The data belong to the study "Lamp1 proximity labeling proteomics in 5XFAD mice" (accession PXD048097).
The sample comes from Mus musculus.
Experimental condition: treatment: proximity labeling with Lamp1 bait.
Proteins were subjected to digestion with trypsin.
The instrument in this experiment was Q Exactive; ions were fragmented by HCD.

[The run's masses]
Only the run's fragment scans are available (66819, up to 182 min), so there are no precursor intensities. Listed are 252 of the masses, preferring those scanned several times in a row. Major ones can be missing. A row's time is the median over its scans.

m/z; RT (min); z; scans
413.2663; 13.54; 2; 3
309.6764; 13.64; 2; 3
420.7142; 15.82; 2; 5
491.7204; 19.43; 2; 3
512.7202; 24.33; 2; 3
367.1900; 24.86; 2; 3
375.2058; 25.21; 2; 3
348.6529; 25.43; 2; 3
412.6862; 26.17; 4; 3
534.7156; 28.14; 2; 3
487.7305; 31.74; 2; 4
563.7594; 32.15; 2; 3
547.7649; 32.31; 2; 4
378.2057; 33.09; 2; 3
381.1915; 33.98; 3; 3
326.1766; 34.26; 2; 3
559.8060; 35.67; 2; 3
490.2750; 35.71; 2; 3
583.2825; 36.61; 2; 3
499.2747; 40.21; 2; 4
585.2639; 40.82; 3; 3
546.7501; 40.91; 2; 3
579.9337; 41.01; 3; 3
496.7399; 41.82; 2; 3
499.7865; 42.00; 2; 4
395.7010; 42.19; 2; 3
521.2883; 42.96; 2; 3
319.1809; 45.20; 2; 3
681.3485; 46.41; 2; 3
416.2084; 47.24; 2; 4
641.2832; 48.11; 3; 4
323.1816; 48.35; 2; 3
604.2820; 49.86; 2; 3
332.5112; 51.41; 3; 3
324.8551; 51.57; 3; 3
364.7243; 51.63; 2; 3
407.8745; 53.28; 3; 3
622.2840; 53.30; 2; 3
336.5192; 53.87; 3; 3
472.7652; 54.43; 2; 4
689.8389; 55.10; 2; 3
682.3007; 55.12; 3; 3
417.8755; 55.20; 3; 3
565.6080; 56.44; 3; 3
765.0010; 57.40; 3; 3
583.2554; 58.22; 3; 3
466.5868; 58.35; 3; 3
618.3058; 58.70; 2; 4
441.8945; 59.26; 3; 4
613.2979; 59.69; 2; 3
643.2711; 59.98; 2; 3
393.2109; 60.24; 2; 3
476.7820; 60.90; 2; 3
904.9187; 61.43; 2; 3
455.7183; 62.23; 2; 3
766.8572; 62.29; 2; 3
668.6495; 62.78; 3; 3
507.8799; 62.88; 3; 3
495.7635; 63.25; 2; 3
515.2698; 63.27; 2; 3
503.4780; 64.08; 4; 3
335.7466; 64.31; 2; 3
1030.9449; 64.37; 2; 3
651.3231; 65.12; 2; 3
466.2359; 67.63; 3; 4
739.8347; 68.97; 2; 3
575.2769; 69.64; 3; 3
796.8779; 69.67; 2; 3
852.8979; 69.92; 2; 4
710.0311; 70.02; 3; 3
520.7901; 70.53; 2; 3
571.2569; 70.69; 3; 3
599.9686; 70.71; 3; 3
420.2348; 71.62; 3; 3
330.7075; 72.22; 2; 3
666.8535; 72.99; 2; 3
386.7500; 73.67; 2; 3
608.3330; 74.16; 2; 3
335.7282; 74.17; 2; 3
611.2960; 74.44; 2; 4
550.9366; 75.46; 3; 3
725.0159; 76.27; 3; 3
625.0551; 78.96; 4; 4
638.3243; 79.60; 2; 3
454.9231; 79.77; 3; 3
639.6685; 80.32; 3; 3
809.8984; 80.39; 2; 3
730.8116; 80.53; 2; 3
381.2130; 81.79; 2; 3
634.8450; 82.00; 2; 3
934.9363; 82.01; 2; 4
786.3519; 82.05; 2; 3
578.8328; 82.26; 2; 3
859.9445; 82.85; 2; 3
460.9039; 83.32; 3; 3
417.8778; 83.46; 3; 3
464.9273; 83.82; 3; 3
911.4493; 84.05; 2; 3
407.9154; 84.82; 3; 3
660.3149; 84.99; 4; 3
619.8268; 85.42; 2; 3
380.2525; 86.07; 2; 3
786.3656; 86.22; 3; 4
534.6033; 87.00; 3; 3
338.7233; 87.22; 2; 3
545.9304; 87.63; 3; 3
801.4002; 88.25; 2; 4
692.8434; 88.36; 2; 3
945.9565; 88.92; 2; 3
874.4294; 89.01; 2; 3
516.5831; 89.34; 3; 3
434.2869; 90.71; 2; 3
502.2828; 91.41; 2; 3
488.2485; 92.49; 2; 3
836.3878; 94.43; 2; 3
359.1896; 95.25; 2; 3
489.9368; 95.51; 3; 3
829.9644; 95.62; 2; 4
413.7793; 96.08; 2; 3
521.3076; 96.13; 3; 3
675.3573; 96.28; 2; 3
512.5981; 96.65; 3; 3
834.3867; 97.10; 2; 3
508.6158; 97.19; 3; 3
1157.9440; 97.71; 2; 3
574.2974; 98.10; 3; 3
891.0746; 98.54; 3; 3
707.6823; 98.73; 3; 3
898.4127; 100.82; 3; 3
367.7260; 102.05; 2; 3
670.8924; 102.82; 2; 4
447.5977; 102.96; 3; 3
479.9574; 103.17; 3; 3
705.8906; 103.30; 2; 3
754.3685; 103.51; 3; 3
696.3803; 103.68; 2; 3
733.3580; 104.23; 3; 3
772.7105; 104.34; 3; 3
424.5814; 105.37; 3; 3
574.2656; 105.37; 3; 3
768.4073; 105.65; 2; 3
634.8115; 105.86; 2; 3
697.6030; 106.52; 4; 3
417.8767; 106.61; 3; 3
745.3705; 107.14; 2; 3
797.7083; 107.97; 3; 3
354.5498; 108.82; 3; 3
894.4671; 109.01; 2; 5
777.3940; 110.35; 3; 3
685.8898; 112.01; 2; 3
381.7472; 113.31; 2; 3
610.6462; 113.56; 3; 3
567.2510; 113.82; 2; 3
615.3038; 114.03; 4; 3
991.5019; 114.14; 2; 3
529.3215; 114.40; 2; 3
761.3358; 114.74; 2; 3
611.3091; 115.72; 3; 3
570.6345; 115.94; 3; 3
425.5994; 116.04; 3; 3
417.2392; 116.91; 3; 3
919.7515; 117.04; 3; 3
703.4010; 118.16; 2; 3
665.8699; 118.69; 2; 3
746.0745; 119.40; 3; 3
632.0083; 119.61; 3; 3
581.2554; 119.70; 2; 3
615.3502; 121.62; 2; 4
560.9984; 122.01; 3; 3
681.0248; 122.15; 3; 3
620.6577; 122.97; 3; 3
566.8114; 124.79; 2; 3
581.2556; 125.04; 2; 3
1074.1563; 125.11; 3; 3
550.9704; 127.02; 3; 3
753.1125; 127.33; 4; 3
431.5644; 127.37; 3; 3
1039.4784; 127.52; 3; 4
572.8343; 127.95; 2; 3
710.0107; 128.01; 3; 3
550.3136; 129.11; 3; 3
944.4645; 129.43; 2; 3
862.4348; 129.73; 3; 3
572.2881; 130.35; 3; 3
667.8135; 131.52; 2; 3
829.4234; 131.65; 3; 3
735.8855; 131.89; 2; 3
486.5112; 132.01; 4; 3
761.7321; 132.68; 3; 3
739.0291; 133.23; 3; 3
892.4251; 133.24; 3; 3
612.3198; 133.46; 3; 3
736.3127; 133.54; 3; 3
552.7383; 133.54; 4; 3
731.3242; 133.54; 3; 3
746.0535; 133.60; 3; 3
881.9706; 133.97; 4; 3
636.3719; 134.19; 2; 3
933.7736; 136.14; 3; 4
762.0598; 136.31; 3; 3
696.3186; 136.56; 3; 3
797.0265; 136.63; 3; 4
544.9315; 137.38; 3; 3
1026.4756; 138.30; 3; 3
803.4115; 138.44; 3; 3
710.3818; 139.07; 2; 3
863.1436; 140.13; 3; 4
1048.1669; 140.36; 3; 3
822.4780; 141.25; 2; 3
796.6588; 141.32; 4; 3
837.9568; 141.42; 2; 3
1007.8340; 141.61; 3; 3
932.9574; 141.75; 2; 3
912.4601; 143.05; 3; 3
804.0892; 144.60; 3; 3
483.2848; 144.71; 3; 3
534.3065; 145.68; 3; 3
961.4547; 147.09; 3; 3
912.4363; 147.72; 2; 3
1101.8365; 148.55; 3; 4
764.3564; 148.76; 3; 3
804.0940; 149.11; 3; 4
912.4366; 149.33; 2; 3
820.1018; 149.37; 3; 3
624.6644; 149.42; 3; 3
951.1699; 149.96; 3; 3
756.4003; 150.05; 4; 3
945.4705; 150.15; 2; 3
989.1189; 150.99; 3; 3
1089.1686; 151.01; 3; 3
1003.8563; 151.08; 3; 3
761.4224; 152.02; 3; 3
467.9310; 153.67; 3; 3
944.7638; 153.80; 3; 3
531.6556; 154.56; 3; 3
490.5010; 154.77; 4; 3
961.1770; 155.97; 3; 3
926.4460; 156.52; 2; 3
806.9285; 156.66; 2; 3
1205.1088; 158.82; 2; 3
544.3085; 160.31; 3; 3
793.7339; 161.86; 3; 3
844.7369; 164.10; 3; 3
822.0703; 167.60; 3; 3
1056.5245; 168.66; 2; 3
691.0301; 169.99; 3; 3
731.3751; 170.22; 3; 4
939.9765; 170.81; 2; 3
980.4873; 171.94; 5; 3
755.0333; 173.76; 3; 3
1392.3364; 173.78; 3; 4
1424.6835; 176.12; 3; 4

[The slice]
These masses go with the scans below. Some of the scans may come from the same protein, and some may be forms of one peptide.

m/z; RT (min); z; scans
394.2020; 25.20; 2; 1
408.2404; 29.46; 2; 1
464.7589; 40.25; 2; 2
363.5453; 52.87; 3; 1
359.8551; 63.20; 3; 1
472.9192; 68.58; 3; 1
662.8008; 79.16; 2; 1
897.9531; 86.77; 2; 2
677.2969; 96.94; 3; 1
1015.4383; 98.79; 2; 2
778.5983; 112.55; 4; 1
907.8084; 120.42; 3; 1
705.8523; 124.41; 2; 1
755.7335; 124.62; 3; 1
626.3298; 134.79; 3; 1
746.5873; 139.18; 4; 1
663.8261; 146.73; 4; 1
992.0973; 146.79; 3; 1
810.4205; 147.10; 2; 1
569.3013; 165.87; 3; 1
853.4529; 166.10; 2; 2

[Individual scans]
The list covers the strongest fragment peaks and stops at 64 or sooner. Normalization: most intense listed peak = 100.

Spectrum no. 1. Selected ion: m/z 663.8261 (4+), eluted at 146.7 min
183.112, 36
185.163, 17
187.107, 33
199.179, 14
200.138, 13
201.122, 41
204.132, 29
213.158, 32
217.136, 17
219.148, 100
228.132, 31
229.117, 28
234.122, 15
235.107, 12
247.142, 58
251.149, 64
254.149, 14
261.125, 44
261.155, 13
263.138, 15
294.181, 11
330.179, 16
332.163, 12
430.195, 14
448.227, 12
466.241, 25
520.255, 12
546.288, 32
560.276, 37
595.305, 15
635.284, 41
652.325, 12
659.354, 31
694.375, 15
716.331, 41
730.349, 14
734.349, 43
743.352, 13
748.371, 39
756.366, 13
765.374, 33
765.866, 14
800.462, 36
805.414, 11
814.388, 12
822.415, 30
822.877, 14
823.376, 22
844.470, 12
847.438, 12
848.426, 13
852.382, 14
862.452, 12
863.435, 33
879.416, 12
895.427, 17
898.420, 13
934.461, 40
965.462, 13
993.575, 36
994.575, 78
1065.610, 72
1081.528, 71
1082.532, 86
Ions assigned: y2 +FK (294.18) | y3(2+) +A (183.11) | y5 +TE (595.31) | y6 +V (694.38) | y16(2+) (822.88) | y17(2+) +L (879.42) | b2 +LH (251.15) | b5 +GGT (466.24) | b8 +PAN (748.37) | b9 +F (895.43) | b9(2+) (448.23) | b15(2+) (716.33) | y7-NH3 (805.41) | y13-H2O(2+) (659.35) | y16-NH3(2+) (814.39) | b8-H2O (730.35) | y16(2+)+i (823.38)
Proposed peptide: LHGGTPANFLDVGGGATVQQVTEAFK, carrying a potassium ion in place of a proton (+37.956 Da) at an undetermined site
Confidence: tentative, 40%
Close rivals: -

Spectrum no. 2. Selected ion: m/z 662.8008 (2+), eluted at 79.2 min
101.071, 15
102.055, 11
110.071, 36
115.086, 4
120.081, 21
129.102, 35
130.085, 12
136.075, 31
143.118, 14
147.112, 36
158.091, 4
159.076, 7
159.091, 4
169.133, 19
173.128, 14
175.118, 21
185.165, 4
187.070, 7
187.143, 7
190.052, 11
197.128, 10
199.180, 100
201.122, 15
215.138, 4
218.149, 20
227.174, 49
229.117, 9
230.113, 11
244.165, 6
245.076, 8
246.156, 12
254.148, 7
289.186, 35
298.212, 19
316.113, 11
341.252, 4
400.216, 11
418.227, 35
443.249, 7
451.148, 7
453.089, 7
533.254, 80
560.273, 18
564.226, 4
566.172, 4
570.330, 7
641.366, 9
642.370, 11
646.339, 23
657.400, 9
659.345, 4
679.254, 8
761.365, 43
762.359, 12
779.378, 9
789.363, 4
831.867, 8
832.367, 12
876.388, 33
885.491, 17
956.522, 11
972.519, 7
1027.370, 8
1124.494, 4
Ions assigned: y1 +K (147.11) | y2 +A (218.15) | y3 +A (289.19) | y4 +E (418.23) | y5 +D (533.25) | y6 +L (646.34) | y7 +D (761.37) | y8 +D (876.39) | b2 +IL (227.17) | b3 +A (298.21) | b5 +C(+47.98)D (564.23) | b6 +D (679.25) | y1-H2O (129.10) | y1-NH3 (130.09) | y2-NH3 (201.12) | y4-H2O (400.22) | a2 (199.18) | internal DL (229.12) | internal DE (245.08) | internal DEA (316.11) | internal LAC(+47.98)D (451.15) | internal AC(+47.98)DD (453.09) | imm. E (102.06)
Proposed peptide: ILAC(+47.98)DDLDEAAK
Confidence: fairly confident, 90%
Close rivals: -

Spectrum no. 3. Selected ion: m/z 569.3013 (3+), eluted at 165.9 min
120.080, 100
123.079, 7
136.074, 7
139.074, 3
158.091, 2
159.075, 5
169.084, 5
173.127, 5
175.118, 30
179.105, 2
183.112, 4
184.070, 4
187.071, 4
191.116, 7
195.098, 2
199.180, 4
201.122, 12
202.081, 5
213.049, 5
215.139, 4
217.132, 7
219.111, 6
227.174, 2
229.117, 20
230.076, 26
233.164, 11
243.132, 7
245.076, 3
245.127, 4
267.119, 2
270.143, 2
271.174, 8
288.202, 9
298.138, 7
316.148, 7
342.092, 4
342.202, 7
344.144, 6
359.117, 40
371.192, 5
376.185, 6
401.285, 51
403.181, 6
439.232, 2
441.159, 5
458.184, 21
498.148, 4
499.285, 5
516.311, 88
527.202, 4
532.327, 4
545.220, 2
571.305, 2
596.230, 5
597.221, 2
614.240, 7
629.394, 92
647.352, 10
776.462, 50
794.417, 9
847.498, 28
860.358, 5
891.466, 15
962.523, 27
Ions assigned: y1 +R (175.12) | y4 +LIM (532.33) | y5 +D (647.35) | y6 +F (794.42) | y7 +P (891.47) | b2 +LE (243.13) | b3 +Q (371.19) | b5 +IS (571.31) | y1-NH3 (158.09) | a2 (215.14) | internal DLI (342.20) | internal FDL (376.19) | imm. F (120.08)
Proposed peptide: LEQISPFPFDLIMR
Confidence: fairly confident, 85%
Close rivals: -
Probably co-isolated: NDEVSSLDAFLDLIR, charge 3, m/z 569.62; its peaks: b2 (230.08) | y2 (288.20) | b3 (359.12) | y3 (401.29) | b4 (458.18) | y4 (516.31) | b5 (545.22) | y5 (629.39) | y6 (776.46) | y7 (847.50) | b8 (860.36) | y8 (962.52)

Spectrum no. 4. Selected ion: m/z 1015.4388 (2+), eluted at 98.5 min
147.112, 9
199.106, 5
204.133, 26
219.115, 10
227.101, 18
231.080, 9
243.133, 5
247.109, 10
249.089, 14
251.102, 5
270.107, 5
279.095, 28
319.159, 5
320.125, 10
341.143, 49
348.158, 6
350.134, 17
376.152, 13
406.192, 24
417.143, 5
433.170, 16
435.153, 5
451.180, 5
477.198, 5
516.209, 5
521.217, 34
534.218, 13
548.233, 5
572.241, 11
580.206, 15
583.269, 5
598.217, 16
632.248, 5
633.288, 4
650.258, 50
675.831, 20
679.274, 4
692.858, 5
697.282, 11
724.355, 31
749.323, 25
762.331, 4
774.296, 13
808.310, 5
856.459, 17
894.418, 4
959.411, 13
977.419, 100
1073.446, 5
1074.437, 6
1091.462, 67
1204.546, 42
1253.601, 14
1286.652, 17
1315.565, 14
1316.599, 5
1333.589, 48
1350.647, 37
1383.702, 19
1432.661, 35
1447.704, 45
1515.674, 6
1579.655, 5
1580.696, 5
Ions assigned: y1 +K (147.11) | y2 +G (204.13) | y3 +D (319.16) | y4 +S (406.19) | y5 +D (521.22) | y6 +E (650.26) | y7 +V (749.32) | y9 +PM (977.42) | y10 +N (1091.46) | y11 +I (1204.55) | y12 +E (1333.59) | y13 +V (1432.66) | b2 +YD (279.10) | b3 +A (350.13) | b4 +T (451.18) | b5 +M(+15.99) (598.22) | b6 +V (697.28) | y6-H2O (632.25) | y9-H2O (959.41) | y10-H2O (1073.45) | y10-NH3 (1074.44) | y12-H2O (1315.57) | b4-H2O (433.17) | b5-CH4SO (534.22) | b5-H2O (580.21) | b6-CH4SO (633.29) | b6-H2O (679.27) | b7-CH4SO (762.33) | b7-H2O (808.31) | a2 (251.10) | internal M(+15.99)V-CO (219.12) | internal TM(+15.99)-H2O (231.08) | internal EI (243.13) | internal M(+15.99)V (247.11) | internal TM(+15.99) (249.09) | internal ATM(+15.99) (320.13) | internal TM(+15.99)V (348.16) | internal M(+15.99)VE (376.15) | internal DATM(+15.99) (435.15) | internal TM(+15.99)VE (477.20)
Proposed peptide: YDATM(+15.99)VEINPMVEDSDGK
Confidence: confident, 99%
Close rivals: -

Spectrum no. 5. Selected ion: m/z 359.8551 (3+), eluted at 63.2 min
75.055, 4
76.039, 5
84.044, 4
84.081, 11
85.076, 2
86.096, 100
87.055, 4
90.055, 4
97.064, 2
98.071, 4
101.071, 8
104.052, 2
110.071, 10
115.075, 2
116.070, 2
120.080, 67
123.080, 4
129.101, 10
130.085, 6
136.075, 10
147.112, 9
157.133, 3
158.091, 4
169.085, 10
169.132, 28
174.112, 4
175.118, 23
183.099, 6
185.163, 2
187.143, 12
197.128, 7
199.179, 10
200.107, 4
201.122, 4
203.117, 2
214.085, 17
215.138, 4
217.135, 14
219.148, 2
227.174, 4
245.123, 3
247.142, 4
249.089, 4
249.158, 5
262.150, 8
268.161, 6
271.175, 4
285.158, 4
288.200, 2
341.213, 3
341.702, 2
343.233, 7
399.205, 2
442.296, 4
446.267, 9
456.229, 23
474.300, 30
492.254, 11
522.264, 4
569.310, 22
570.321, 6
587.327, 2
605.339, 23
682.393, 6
Ions assigned: y1 +R (175.12) | y2 +S (262.15) | y3 +H (399.21) | y3(2+) (200.11) | y4 +G (456.23) | y5 +L (569.31) | y5(2+) (285.16) | y6 +L (682.39) | y6(2+) (341.70) | y1-NH3 (158.09) | y2-NH3 (245.12) | internal TL-CO (187.14) | internal TL-H2O (197.13) | internal LL-CO (199.18) | internal TL (215.14) | internal LL (227.17) | internal M(+15.99)T (249.09) | imm. L/I (86.10) | imm. M (104.05) | imm. H (110.07) | imm. F (120.08)
Proposed peptide: FM(+15.99)TLLGHSR
Confidence: confident, 99%
Close rivals: -

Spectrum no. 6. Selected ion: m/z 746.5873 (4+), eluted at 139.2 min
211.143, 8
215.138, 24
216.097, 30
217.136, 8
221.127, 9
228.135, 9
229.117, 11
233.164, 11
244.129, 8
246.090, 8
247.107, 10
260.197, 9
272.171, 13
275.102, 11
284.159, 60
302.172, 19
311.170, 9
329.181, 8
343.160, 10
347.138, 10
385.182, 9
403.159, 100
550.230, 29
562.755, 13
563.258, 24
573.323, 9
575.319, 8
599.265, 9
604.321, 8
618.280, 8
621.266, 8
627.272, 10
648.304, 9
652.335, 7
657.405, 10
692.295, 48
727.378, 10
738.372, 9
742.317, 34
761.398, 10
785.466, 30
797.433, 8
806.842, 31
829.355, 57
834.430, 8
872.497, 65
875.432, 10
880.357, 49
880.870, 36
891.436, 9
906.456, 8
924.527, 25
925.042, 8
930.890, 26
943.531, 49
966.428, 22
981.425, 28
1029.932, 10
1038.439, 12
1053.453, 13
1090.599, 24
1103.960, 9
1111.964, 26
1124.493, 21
Ions assigned: y4 (563.26) | y5 +E (692.30) | y6 +H (829.36) | y7 +H (966.43) | y8 +S (1053.45) | y9 +A (1124.49) | y9(2+) (562.76) | y10(2+) +E (627.27) | y12(2+) +TE (742.32) | y13(2+) +E (806.84) | y14(2+) +F (880.36) | y15(2+) +T (930.89) | y16(2+) +T (981.43) | y17(2+) +N (1038.44) | y18(2+) +F (1111.96) | b3 +STL (302.17) | b6 +MNT (648.30) | b7 +L (761.40) | y17-NH3(2+) (1029.93) | b3-H2O (284.16) | b8-NH3 (891.44) | internal TL (215.14) | internal NT (216.10) | internal MN (246.09) | internal NTL-H2O (311.17) | internal NTL (329.18) | internal MNT (347.14)
Proposed peptide: STLMNTLFNTTFETEEASHHEEC(+57.02)VR
Confidence: confident, 99%
Close rivals: -

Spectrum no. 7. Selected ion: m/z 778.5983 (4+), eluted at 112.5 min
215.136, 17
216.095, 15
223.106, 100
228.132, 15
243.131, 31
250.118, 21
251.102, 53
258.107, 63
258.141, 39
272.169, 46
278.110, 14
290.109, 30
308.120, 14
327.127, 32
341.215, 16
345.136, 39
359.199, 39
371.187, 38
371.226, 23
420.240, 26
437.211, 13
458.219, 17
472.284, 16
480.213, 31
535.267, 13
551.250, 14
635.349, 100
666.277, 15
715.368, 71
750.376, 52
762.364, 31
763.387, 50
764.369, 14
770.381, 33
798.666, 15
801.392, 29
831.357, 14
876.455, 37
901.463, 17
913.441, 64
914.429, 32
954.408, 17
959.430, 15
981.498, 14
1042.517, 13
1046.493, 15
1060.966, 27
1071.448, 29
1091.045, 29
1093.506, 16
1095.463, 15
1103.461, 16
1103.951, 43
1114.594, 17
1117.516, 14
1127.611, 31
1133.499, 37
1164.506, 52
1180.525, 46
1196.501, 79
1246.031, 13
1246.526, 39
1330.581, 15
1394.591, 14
Ions assigned: y2 +PR (272.17) | y3 +S (359.20) | y4 +I (472.28) | y5 +Y (635.35) | y6 +D (750.38) | y7 +Y (913.44) | y9 +GY (1133.50) | y11 +NM(+15.99) (1394.59) | y15(2+) (959.43) | y17(2+) +C(+57.02)Q (1103.46) | y18(2+) +W (1196.50) | y19(2+) +V (1246.03) | y23(3+) (954.41) | b2 +YS (251.10) | b3 +G (308.12) | y4-NH3(2+) (228.13) | y18-CH4SO(2+) (1164.51) | b3-H2O (290.11) | a2 (223.11) | internal SGA (216.10) | internal GAE (258.11) | internal SGAE (345.14) | internal GAEL (371.19)
Proposed peptide: YSGAELVWC(+57.02)QEEHKNM(+15.99)GYYDYISPR
Confidence: confident, 99%
Close rivals: -

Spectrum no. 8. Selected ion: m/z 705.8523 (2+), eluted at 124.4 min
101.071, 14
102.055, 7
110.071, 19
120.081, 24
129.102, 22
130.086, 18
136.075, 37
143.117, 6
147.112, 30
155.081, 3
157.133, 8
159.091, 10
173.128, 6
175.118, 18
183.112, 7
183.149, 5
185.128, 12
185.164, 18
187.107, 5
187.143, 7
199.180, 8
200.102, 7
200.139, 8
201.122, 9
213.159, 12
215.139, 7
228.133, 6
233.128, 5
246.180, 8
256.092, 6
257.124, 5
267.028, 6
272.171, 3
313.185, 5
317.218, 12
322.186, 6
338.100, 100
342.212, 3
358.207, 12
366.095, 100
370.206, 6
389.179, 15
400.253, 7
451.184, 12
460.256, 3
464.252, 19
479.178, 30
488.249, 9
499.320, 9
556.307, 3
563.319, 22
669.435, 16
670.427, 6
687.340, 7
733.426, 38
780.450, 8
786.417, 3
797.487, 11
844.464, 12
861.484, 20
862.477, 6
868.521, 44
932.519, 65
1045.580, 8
Ions assigned: y1 +K (147.11) | y2 +V (246.18) | y3 +A (317.22) | y4 +M(+15.99) (464.25) | y5 +V (563.32) | y7 +GI (733.43) | y8 +Q (861.48) | y9 +A (932.52) | b2 +C(+47.98)D (267.03) | b3 +V (366.10) | b4 +I (479.18) | y1-H2O (129.10) | y1-NH3 (130.09) | y4-CH4SO (400.25) | y5-CH4SO (499.32) | y8-CH4SO (797.49) | y8-NH3 (844.46) | y9-CH4SO (868.52) | a3 (338.10) | a4 (451.18) | internal IA-CO (157.13) | internal IA (185.13) | internal VI-CO (185.16) | internal AQ (200.10) | internal VI (213.16) | internal AQG (257.12) | internal IAQ (313.19) | internal IAQG (370.21) | imm. Q (101.07)
Proposed peptide: C(+47.98)DVIAQGIVM(+15.99)AVK
Confidence: fairly confident, 85%
Close rivals: -

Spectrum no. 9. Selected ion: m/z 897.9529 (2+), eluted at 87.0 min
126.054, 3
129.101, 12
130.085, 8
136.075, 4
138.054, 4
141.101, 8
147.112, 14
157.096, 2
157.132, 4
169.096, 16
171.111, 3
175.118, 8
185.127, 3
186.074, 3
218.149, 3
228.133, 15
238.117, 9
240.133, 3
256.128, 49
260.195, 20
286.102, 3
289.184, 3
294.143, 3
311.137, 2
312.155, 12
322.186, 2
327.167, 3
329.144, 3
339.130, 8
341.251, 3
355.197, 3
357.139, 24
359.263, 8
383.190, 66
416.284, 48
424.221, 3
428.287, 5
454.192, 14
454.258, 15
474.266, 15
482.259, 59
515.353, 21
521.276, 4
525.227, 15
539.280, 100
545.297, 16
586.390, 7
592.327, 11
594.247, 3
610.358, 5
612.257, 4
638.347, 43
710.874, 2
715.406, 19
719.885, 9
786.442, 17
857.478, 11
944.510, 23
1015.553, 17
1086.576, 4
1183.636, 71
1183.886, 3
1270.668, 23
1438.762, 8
Ions assigned: y1 +K (147.11) | y2 +A (218.15) | y3 +A (289.18) | y5 +GQ (474.27) | y6 +A (545.30) | y8 +GL (715.41) | y9 +A (786.44) | y10 +A (857.48) | y11 +S (944.51) | y12 +A (1015.55) | y13 +A (1086.58) | y14 +P (1183.64) | y14(2+) (592.33) | y15 +S (1270.67) | y17 +PA (1438.76) | y17(2+) (719.89) | b3 +(-17.03)-QSS (286.10) | b4 +A (357.14) | b5 +P (454.19) | b6 +A (525.23) | b7 +S (612.26) | y1-H2O (129.10) | y1-NH3 (130.09) | y17-H2O(2+) (710.87) | b4-H2O (339.13) | b7-H2O (594.25) | a4 (329.14) | internal SAP-H2O (238.12) | internal APA (240.13) | internal SAP (256.13) | internal SAPA (327.17)
Proposed peptide: (-17.03)-QSSAPASPAASAAGLAGQAAK
Confidence: confident, 99%
Close rivals: -

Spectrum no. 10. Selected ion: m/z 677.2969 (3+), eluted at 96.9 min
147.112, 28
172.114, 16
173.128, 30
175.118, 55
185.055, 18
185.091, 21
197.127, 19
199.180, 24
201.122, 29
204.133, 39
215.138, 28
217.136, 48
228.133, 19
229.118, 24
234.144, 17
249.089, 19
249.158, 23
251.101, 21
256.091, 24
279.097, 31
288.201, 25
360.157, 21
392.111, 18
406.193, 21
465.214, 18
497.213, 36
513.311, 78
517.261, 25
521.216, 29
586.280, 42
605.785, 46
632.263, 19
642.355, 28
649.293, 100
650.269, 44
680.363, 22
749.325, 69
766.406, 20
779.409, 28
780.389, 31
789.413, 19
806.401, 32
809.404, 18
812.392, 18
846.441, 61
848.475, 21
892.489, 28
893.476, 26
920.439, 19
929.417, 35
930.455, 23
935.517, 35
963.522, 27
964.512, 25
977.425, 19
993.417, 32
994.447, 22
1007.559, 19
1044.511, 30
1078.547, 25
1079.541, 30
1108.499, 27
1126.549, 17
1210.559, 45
The same neutral mass as scan 4, at another charge, but 2 min earlier. A modification may sit on another residue here, which would move the fragments between the two sites. Recurring here: that scan's b2, y1, y2, y4, y5 and y7.
Ions assigned: y1 +K (147.11) | y2 +G (204.13) | y4 +SD (406.19) | y5 +D (521.22) | y7 +VE (749.33) | y9 +PM(+15.99) (993.42) | y9(2+) (497.21) | b2 +YD (279.10) | y9-CH4SO (929.42) | y9-CH4SO(2+) (465.21) | a2 (251.10)
Proposed peptide: YDATMVEINPM(+15.99)VEDSDGK
Confidence: fairly confident, 85%
Close rivals: -

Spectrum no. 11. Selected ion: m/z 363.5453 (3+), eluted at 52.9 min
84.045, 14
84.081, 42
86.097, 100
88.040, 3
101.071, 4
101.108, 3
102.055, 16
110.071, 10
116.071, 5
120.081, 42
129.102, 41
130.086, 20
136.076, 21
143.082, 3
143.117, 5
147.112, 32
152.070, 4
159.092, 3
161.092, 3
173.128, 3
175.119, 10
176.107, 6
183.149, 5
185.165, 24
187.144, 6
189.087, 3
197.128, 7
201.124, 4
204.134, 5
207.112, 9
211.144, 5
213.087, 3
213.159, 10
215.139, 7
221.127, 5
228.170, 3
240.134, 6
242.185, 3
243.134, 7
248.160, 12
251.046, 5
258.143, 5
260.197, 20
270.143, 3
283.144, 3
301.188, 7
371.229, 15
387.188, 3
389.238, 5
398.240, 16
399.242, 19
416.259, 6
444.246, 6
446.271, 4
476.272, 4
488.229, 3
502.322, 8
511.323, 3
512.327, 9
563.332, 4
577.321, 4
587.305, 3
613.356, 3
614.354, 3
Ions assigned: y1 +K (147.11) | y2 +L (260.20) | y3 +E (389.24) | y4 +L (502.32) | b2 +VK (228.17) | b5 +ETE (587.31) | y1-H2O (129.10) | y1-NH3 (130.09) | y2-H2O (242.19) | y3-H2O (371.23) | y5-H2O (613.36) | b2-NH3 (211.14) | imm. E-H2O (84.05) | imm. K-NH3 (84.08) | imm. L/I (86.10) | imm. K (101.11) | imm. E (102.06)
Proposed peptide: VKETELELK
Confidence: confident, 99%
Close rivals: -

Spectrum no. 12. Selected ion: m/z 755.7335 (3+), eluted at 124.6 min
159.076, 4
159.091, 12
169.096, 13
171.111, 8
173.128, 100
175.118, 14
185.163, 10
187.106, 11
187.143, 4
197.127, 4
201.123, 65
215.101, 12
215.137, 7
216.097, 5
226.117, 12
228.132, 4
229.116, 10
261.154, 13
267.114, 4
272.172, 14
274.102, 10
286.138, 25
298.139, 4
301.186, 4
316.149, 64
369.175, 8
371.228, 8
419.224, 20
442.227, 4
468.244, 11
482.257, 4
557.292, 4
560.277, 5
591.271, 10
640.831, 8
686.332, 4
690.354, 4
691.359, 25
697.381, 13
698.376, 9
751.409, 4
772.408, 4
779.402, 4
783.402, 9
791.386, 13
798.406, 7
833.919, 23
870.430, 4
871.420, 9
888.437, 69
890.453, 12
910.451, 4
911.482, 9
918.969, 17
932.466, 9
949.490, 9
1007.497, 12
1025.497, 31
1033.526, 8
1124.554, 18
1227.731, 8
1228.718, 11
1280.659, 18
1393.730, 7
Ions assigned: y2 +NK (261.15) | y4 +SA (419.22) | y6 +GD (591.27) | y8 +SL (791.39) | y9 +P (888.44) | y10 +H (1025.50) | y11 +V (1124.55) | y13 +GV (1280.66) | y13(2+) (640.83) | y14 +L (1393.73) | y16(2+) +GD (783.40) | y17(2+) +T (833.92) | y18(2+) +L (890.45) | y19(2+) +G (918.97) | b2 +TV (201.12) | b3 +D (316.15) | y9-H2O (870.43) | y9-NH3 (871.42) | y19-NH3(2+) (910.45) | b3-H2O (298.14) | b5-H2O (468.24) | b16-H2O(2+) (772.41) | a2 (173.13) | internal TG (159.08) | internal LG (171.11) | internal VD-CO (187.11) | internal LT-CO (187.14) | internal LT-H2O (197.13) | internal VD (215.10) | internal LT (215.14) | internal DL (229.12) | internal TGD (274.10) | internal DLG (286.14)
Proposed peptide: TVDLGLTGDLGVVHPSLGDSANK
Confidence: fairly confident, 90%
Close rivals: -

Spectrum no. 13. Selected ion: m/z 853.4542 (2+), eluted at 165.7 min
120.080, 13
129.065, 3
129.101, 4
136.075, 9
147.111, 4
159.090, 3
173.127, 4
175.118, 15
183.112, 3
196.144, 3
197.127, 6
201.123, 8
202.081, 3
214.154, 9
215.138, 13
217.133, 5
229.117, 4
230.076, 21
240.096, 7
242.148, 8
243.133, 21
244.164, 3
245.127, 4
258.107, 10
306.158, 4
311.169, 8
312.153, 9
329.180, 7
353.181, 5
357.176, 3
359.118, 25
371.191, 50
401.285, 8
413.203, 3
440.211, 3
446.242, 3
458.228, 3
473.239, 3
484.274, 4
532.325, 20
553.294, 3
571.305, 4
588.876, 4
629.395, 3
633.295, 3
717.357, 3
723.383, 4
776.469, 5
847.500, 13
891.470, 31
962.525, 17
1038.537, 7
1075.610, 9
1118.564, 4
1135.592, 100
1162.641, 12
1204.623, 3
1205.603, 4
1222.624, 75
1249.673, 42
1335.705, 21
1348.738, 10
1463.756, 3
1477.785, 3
The same neutral mass as scan 3, in a different charge state and at about the same time. The peaks in common include scan 3's b2, b3, b5, y1, y4 and y7.
Ions assigned: y1 +R (175.12) | y2 +M (306.16) | y4 +LI (532.33) | y7 +PFD (891.47) | y7(2+) (446.24) | y8 +F (1038.54) | y9 +P (1135.59) | y10 +S (1222.62) | y11 +I (1335.71) | y12 +Q (1463.76) | b2 +LE (243.13) | b3 +Q (371.19) | b4 +I (484.27) | b5 +S (571.31) | y9-NH3 (1118.56) | y10-NH3 (1205.60) | y12-H2O(2+) (723.38) | b3-H2O (353.18) | b5-H2O (553.29) | a2 (215.14) | internal IS-CO (173.13) | internal IS-H2O (183.11) | internal IS (201.12) | internal QI-CO (214.15) | internal PF-CO (217.13) | internal DL (229.12) | internal EQ-H2O (240.10) | internal QI (242.15) | internal PF (245.13) | internal EQ (258.11) | internal QIS-H2O (311.17) | internal QIS (329.18) | internal PFDL (473.24) | internal PFPFDL (717.36) | imm. F (120.08)
Proposed peptide: LEQISPFPFDLIMR
Confidence: confident, 99%
Close rivals: -
Probably co-isolated: NDEVSSLDAFLDLIR, charge 2, m/z 853.93; its peaks: b2 (230.08) | b3 (359.12) | y3 (401.29) | y5 (629.40) | y7 (847.50) | y8 (962.53) | y9 (1075.61) | y10 (1162.64) | y11 (1249.67) | y12 (1348.74) | y13 (1477.79)

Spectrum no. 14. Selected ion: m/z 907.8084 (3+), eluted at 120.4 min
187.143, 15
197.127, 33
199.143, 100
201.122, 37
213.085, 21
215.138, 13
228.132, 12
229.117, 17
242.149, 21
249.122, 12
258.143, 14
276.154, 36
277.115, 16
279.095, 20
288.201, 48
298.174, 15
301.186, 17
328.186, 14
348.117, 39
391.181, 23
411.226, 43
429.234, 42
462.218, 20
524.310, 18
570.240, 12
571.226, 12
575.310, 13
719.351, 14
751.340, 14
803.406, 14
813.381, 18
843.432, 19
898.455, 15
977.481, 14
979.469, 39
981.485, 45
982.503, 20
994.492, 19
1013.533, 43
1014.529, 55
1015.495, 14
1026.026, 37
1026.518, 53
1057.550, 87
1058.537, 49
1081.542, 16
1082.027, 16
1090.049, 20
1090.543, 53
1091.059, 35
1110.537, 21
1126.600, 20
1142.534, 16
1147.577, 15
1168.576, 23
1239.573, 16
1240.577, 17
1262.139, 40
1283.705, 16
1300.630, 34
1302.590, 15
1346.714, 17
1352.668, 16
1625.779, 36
Ions assigned: nothing assigned
Proposed peptide: none found

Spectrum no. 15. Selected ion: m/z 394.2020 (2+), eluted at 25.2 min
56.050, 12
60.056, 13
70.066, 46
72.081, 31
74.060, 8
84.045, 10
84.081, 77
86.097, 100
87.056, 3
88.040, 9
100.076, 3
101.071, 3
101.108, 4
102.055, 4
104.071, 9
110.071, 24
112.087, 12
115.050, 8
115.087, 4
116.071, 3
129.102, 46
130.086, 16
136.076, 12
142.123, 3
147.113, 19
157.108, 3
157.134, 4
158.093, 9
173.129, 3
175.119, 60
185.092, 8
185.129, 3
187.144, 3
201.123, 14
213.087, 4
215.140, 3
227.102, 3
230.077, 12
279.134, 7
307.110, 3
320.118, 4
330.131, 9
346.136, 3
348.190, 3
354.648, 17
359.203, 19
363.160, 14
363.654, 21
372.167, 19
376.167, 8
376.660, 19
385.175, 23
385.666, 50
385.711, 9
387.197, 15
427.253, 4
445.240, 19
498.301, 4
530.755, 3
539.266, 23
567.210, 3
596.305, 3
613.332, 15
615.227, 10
Ions assigned: y1 +K (147.11) | y3 +SN (348.19) | y4 +P (445.24) | b2 +GG (115.05) | b3 +D (230.08) | y1-H2O (129.10) | y1-NH3 (130.09) | a2 (87.06) | imm. P (70.07) | imm. K-NH3 (84.08) | imm. L/I (86.10) | imm. D (88.04) | imm. K (101.11)
Proposed peptide: GGDLPSNK
Confidence: confident, 98%
Close rivals: -

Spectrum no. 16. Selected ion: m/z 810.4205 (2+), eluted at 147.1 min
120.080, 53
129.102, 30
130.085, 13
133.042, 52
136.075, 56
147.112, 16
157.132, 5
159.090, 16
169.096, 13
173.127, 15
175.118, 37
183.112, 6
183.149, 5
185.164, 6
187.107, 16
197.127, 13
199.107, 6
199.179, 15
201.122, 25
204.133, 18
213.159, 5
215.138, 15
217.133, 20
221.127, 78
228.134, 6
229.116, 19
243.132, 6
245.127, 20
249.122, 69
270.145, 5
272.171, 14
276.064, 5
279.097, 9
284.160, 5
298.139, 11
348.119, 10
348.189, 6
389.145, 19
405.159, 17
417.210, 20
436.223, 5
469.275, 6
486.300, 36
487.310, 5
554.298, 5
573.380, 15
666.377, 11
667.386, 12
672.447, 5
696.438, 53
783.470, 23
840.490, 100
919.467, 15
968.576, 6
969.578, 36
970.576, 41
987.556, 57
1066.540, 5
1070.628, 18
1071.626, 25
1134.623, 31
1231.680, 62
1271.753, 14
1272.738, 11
Ions assigned: y1 +R (175.12) | y4 +PTL (486.30) | y6 +PI (696.44) | y7 +S (783.47) | y8 +G (840.49) | y9 +F (987.56) | y10 +F (1134.62) | y11 +P (1231.68) | b2 +LD (229.12) | b3 +C(+57.02) (389.15) | y4-NH3 (469.28) | a2 (201.12) | internal C(+57.02)PF (405.16) | imm. F (120.08) | imm. C(cam) (133.04)
Proposed peptide: LDC(+57.02)PFFGSPIPTLR
Confidence: fairly confident, 90%
Close rivals: -

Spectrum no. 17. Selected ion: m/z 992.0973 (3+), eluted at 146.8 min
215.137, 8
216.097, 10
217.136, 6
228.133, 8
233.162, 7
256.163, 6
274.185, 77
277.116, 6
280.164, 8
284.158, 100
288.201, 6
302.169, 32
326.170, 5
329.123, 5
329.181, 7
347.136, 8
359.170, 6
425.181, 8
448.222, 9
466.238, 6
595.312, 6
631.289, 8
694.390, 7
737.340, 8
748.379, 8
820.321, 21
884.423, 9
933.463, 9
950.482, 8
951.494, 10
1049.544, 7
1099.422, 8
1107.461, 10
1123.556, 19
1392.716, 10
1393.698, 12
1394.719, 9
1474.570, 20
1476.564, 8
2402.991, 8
Ions assigned: y2 +VR (274.19) | y3 +C(+47.98) (425.18) | y6 +HEE (820.32) | y12 (1474.57) | y18(2+) (1107.46) | b3 +STL (302.17) | b10 (1123.56) | b3-H2O (284.16) | internal TL (215.14) | internal NT (216.10) | internal FE (277.12) | internal MNT-H2O (329.12) | internal NTL (329.18) | internal MNT (347.14) | internal LMN (359.17)
Proposed peptide: STLMNTLFNTTFETEEASHHEEC(+47.98)VR
Confidence: tentative, 40%
Close rivals: -

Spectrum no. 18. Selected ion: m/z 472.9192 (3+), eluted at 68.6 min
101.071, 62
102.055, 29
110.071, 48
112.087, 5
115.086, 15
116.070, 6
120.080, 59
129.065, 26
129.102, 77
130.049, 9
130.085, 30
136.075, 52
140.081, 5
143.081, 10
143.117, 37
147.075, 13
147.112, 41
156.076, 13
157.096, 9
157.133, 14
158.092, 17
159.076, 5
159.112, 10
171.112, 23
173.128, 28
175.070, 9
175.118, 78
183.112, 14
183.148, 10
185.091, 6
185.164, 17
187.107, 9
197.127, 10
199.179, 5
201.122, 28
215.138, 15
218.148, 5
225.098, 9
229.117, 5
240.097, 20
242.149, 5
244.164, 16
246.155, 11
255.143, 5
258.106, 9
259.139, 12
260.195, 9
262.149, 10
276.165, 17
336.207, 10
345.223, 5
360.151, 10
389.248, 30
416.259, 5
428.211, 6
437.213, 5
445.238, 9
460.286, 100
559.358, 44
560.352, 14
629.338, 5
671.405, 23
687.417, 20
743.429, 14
Ions assigned: y1 +R (175.12) | y2 +T (276.17) | y3 +I (389.25) | y4 +A (460.29) | y5 +V (559.36) | y6 +Q (687.42) | b2 +SS (175.07) | b4 +QG (360.15) | y1-NH3 (158.09) | y2-NH3 (259.14) | a2 (147.08) | internal QGLE (428.21) | imm. Q (101.07) | imm. E (102.06) | imm. R-NH3 (112.09)
Proposed peptide: SSQGLEQQVAITR
Confidence: confident, 99%
Close rivals: -

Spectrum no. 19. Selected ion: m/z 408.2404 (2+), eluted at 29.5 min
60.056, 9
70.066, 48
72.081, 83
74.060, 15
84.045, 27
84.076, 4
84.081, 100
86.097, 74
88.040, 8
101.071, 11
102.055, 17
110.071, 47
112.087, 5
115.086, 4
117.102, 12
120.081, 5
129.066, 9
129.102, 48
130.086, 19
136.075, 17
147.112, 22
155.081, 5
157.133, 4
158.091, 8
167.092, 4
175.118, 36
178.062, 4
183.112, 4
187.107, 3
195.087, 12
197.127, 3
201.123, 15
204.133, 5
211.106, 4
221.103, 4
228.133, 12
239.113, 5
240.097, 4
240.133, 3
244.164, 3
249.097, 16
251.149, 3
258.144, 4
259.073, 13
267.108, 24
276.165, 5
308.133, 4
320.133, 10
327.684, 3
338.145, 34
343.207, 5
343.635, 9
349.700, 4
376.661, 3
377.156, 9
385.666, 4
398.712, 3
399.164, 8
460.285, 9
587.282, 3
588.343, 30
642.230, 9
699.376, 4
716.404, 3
Ions assigned: y1 +R (175.12) | y2 +T (276.17) | y4 +AL (460.29) | y5 +Q (588.34) | y6 +Q (716.40) | b2 +VQ (228.13) | y1-NH3 (158.09) | y6-NH3 (699.38) | y6-H2O(2+) (349.70) | b2-NH3 (211.11) | imm. V (72.08) | imm. T (74.06) | imm. Q-NH3 (84.05) | imm. L/I (86.10) | imm. Q (101.07) | imm. R-NH3 (112.09)
Proposed peptide: VQQALTR
Confidence: confident, 99%
Close rivals: -

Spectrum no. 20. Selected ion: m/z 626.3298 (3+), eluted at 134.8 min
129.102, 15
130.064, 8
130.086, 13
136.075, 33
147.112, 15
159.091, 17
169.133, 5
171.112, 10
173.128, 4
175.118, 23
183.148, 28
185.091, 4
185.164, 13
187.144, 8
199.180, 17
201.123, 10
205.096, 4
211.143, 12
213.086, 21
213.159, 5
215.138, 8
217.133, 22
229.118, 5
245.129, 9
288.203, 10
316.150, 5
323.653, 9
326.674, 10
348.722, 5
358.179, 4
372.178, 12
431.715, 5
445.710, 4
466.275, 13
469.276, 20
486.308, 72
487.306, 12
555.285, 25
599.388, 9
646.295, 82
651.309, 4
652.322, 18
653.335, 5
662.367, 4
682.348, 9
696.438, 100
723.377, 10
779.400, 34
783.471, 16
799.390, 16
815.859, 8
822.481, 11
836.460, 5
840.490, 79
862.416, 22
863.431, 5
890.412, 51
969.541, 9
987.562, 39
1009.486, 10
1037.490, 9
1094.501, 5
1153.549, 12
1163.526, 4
Relative to scan 16, the neutral mass is about 257.14 Da heavier. Recurring here: scan 16's y1, y4, y6, y7, y8 and y9. Shifted by that mass: that scan's b3 to 646.30 (b5 here).
Ions assigned: y1 +R (175.12) | y2 +L (288.20) | y4 +PT (486.31) | y5 +I (599.39) | y6 +P (696.44) | y6(2+) (348.72) | y7 +S (783.47) | y8 +G (840.49) | y9 +F (987.56) | b5 (646.30) | b5(2+) (323.65) | b6(2+) +P (372.18) | b7 +F (890.41) | b7(2+) (445.71) | b8 +F (1037.49) | b9 +G (1094.50) | y4-NH3 (469.28) | y8-H2O (822.48) | y9-H2O (969.54) | b10-H2O (1163.53) | a7 (862.42) | a8 (1009.49) | internal PI-CO (183.15) | internal SP (185.09) | internal TL-CO (187.14) | internal LD-CO (201.12) | internal FG (205.10) | internal PI (211.14) | internal TL (215.14) | internal PF-CO (217.13) | internal LD (229.12) | internal PF (245.13)
Proposed peptide: TRLDC(+57.02)PFFGSPIPTLR
Confidence: confident, 99%
Close rivals: -

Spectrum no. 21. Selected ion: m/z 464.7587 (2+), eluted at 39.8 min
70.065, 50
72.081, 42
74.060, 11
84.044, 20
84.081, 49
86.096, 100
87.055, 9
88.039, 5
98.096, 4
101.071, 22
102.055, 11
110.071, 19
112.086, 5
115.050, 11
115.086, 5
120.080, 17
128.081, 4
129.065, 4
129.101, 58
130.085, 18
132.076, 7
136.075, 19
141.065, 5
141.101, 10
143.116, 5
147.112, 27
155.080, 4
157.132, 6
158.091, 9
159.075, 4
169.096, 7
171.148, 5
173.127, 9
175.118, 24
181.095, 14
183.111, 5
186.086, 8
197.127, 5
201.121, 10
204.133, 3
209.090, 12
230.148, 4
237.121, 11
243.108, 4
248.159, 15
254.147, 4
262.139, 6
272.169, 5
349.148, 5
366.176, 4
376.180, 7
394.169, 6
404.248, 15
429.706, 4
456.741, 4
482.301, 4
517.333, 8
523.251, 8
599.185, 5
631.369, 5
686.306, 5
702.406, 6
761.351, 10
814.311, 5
Ions assigned: y1 +K (147.11) | y2 +T (248.16) | y4 +GV (404.25) | y5 +I (517.33) | y6 +N (631.37) | y7 +A (702.41) | y1-H2O (129.10) | y1-NH3 (130.09) | y2-H2O (230.15) | b2-H2O (209.09) | b4-H2O (394.17) | a1 (102.06) | imm. P (70.07) | imm. V (72.08) | imm. T (74.06) | imm. E-H2O (84.04) | imm. K-NH3 (84.08) | imm. L/I (86.10) | imm. N (87.06)
Proposed peptide: EPANIGVTK
Confidence: confident, 99%
Close rivals: -

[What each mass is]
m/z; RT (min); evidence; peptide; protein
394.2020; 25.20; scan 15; GGDLPSNK; Nfasc
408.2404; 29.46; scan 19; VQQALTR; Cep170b
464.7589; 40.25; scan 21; EPANIGVTK; Tppp3
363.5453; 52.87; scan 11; VKETELELK; Septin8
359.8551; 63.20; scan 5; FM(+15.99)TLLGHSR; Ogdhl
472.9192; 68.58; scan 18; SSQGLEQQVAITR; Ogdhl
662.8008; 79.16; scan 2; ILAC(+47.98)DDLDEAAK; Sucla2
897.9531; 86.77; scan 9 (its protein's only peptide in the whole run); (-17.03)-QSSAPASPAASAAGLAGQAAK; Camk2g (rests on one peptide)
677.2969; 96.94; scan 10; YDATMVEINPM(+15.99)VEDSDGK; Sucla2
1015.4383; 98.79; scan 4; YDATM(+15.99)VEINPMVEDSDGK; Sucla2
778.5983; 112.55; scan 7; YSGAELVWC(+57.02)QEEHKNM(+15.99)GYYDYISPR; Ogdhl
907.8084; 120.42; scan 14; unknown; -
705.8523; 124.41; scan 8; C(+47.98)DVIAQGIVM(+15.99)AVK; Sucla2
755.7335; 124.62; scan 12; TVDLGLTGDLGVVHPSLGDSANK; Acad9
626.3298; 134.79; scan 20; TRLDC(+57.02)PFFGSPIPTLR; Nfasc
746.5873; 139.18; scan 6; STLMNTLFNTTFETEEASHHEEC(+57.02)VR; Septin8
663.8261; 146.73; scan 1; LHGGTPANFLDVGGGATVQQVTEAFK plus a potassium ion in place of a proton (+37.956 Da), site not determined (only a guess); Sucla2, if the peptide is right
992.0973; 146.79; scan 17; STLMNTLFNTTFETEEASHHEEC(+47.98)VR (only a guess); Septin8, if the peptide is right
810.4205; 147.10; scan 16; LDC(+57.02)PFFGSPIPTLR; Nfasc
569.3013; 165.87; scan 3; LEQISPFPFDLIMR; Ogdhl
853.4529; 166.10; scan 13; LEQISPFPFDLIMR; Ogdhl

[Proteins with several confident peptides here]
- Scans 2, 4, 8 and 10: 3 peptides of Succinate--CoA ligase [ADP-forming] subunit beta, mitochondrial (Sucla2, Q9Z2I9). These scans cover residues 250-267, 384-396 and 427-438 of its 463 residues. Scan 1 may belong here too.
- Scans 3, 5, 7, 13 and 18: 4 peptides of 2-oxoglutarate dehydrogenase-like, mitochondrial (Ogdhl, B2RXT3). These scans cover residues 903-929 and 934-967 of its 1010 residues.
- Scans 6 and 11: 2 peptides of Septin-8 (Septin8, Q8CHH9). These scans cover residues 58-82 and 352-360 of its 429 residues. Scan 17 may belong here too.
- Scans 15, 16 and 20: 3 peptides of Neurofascin (Nfasc, Q810U3). These scans cover residues 284-291 and 448-463 of its 1240 residues.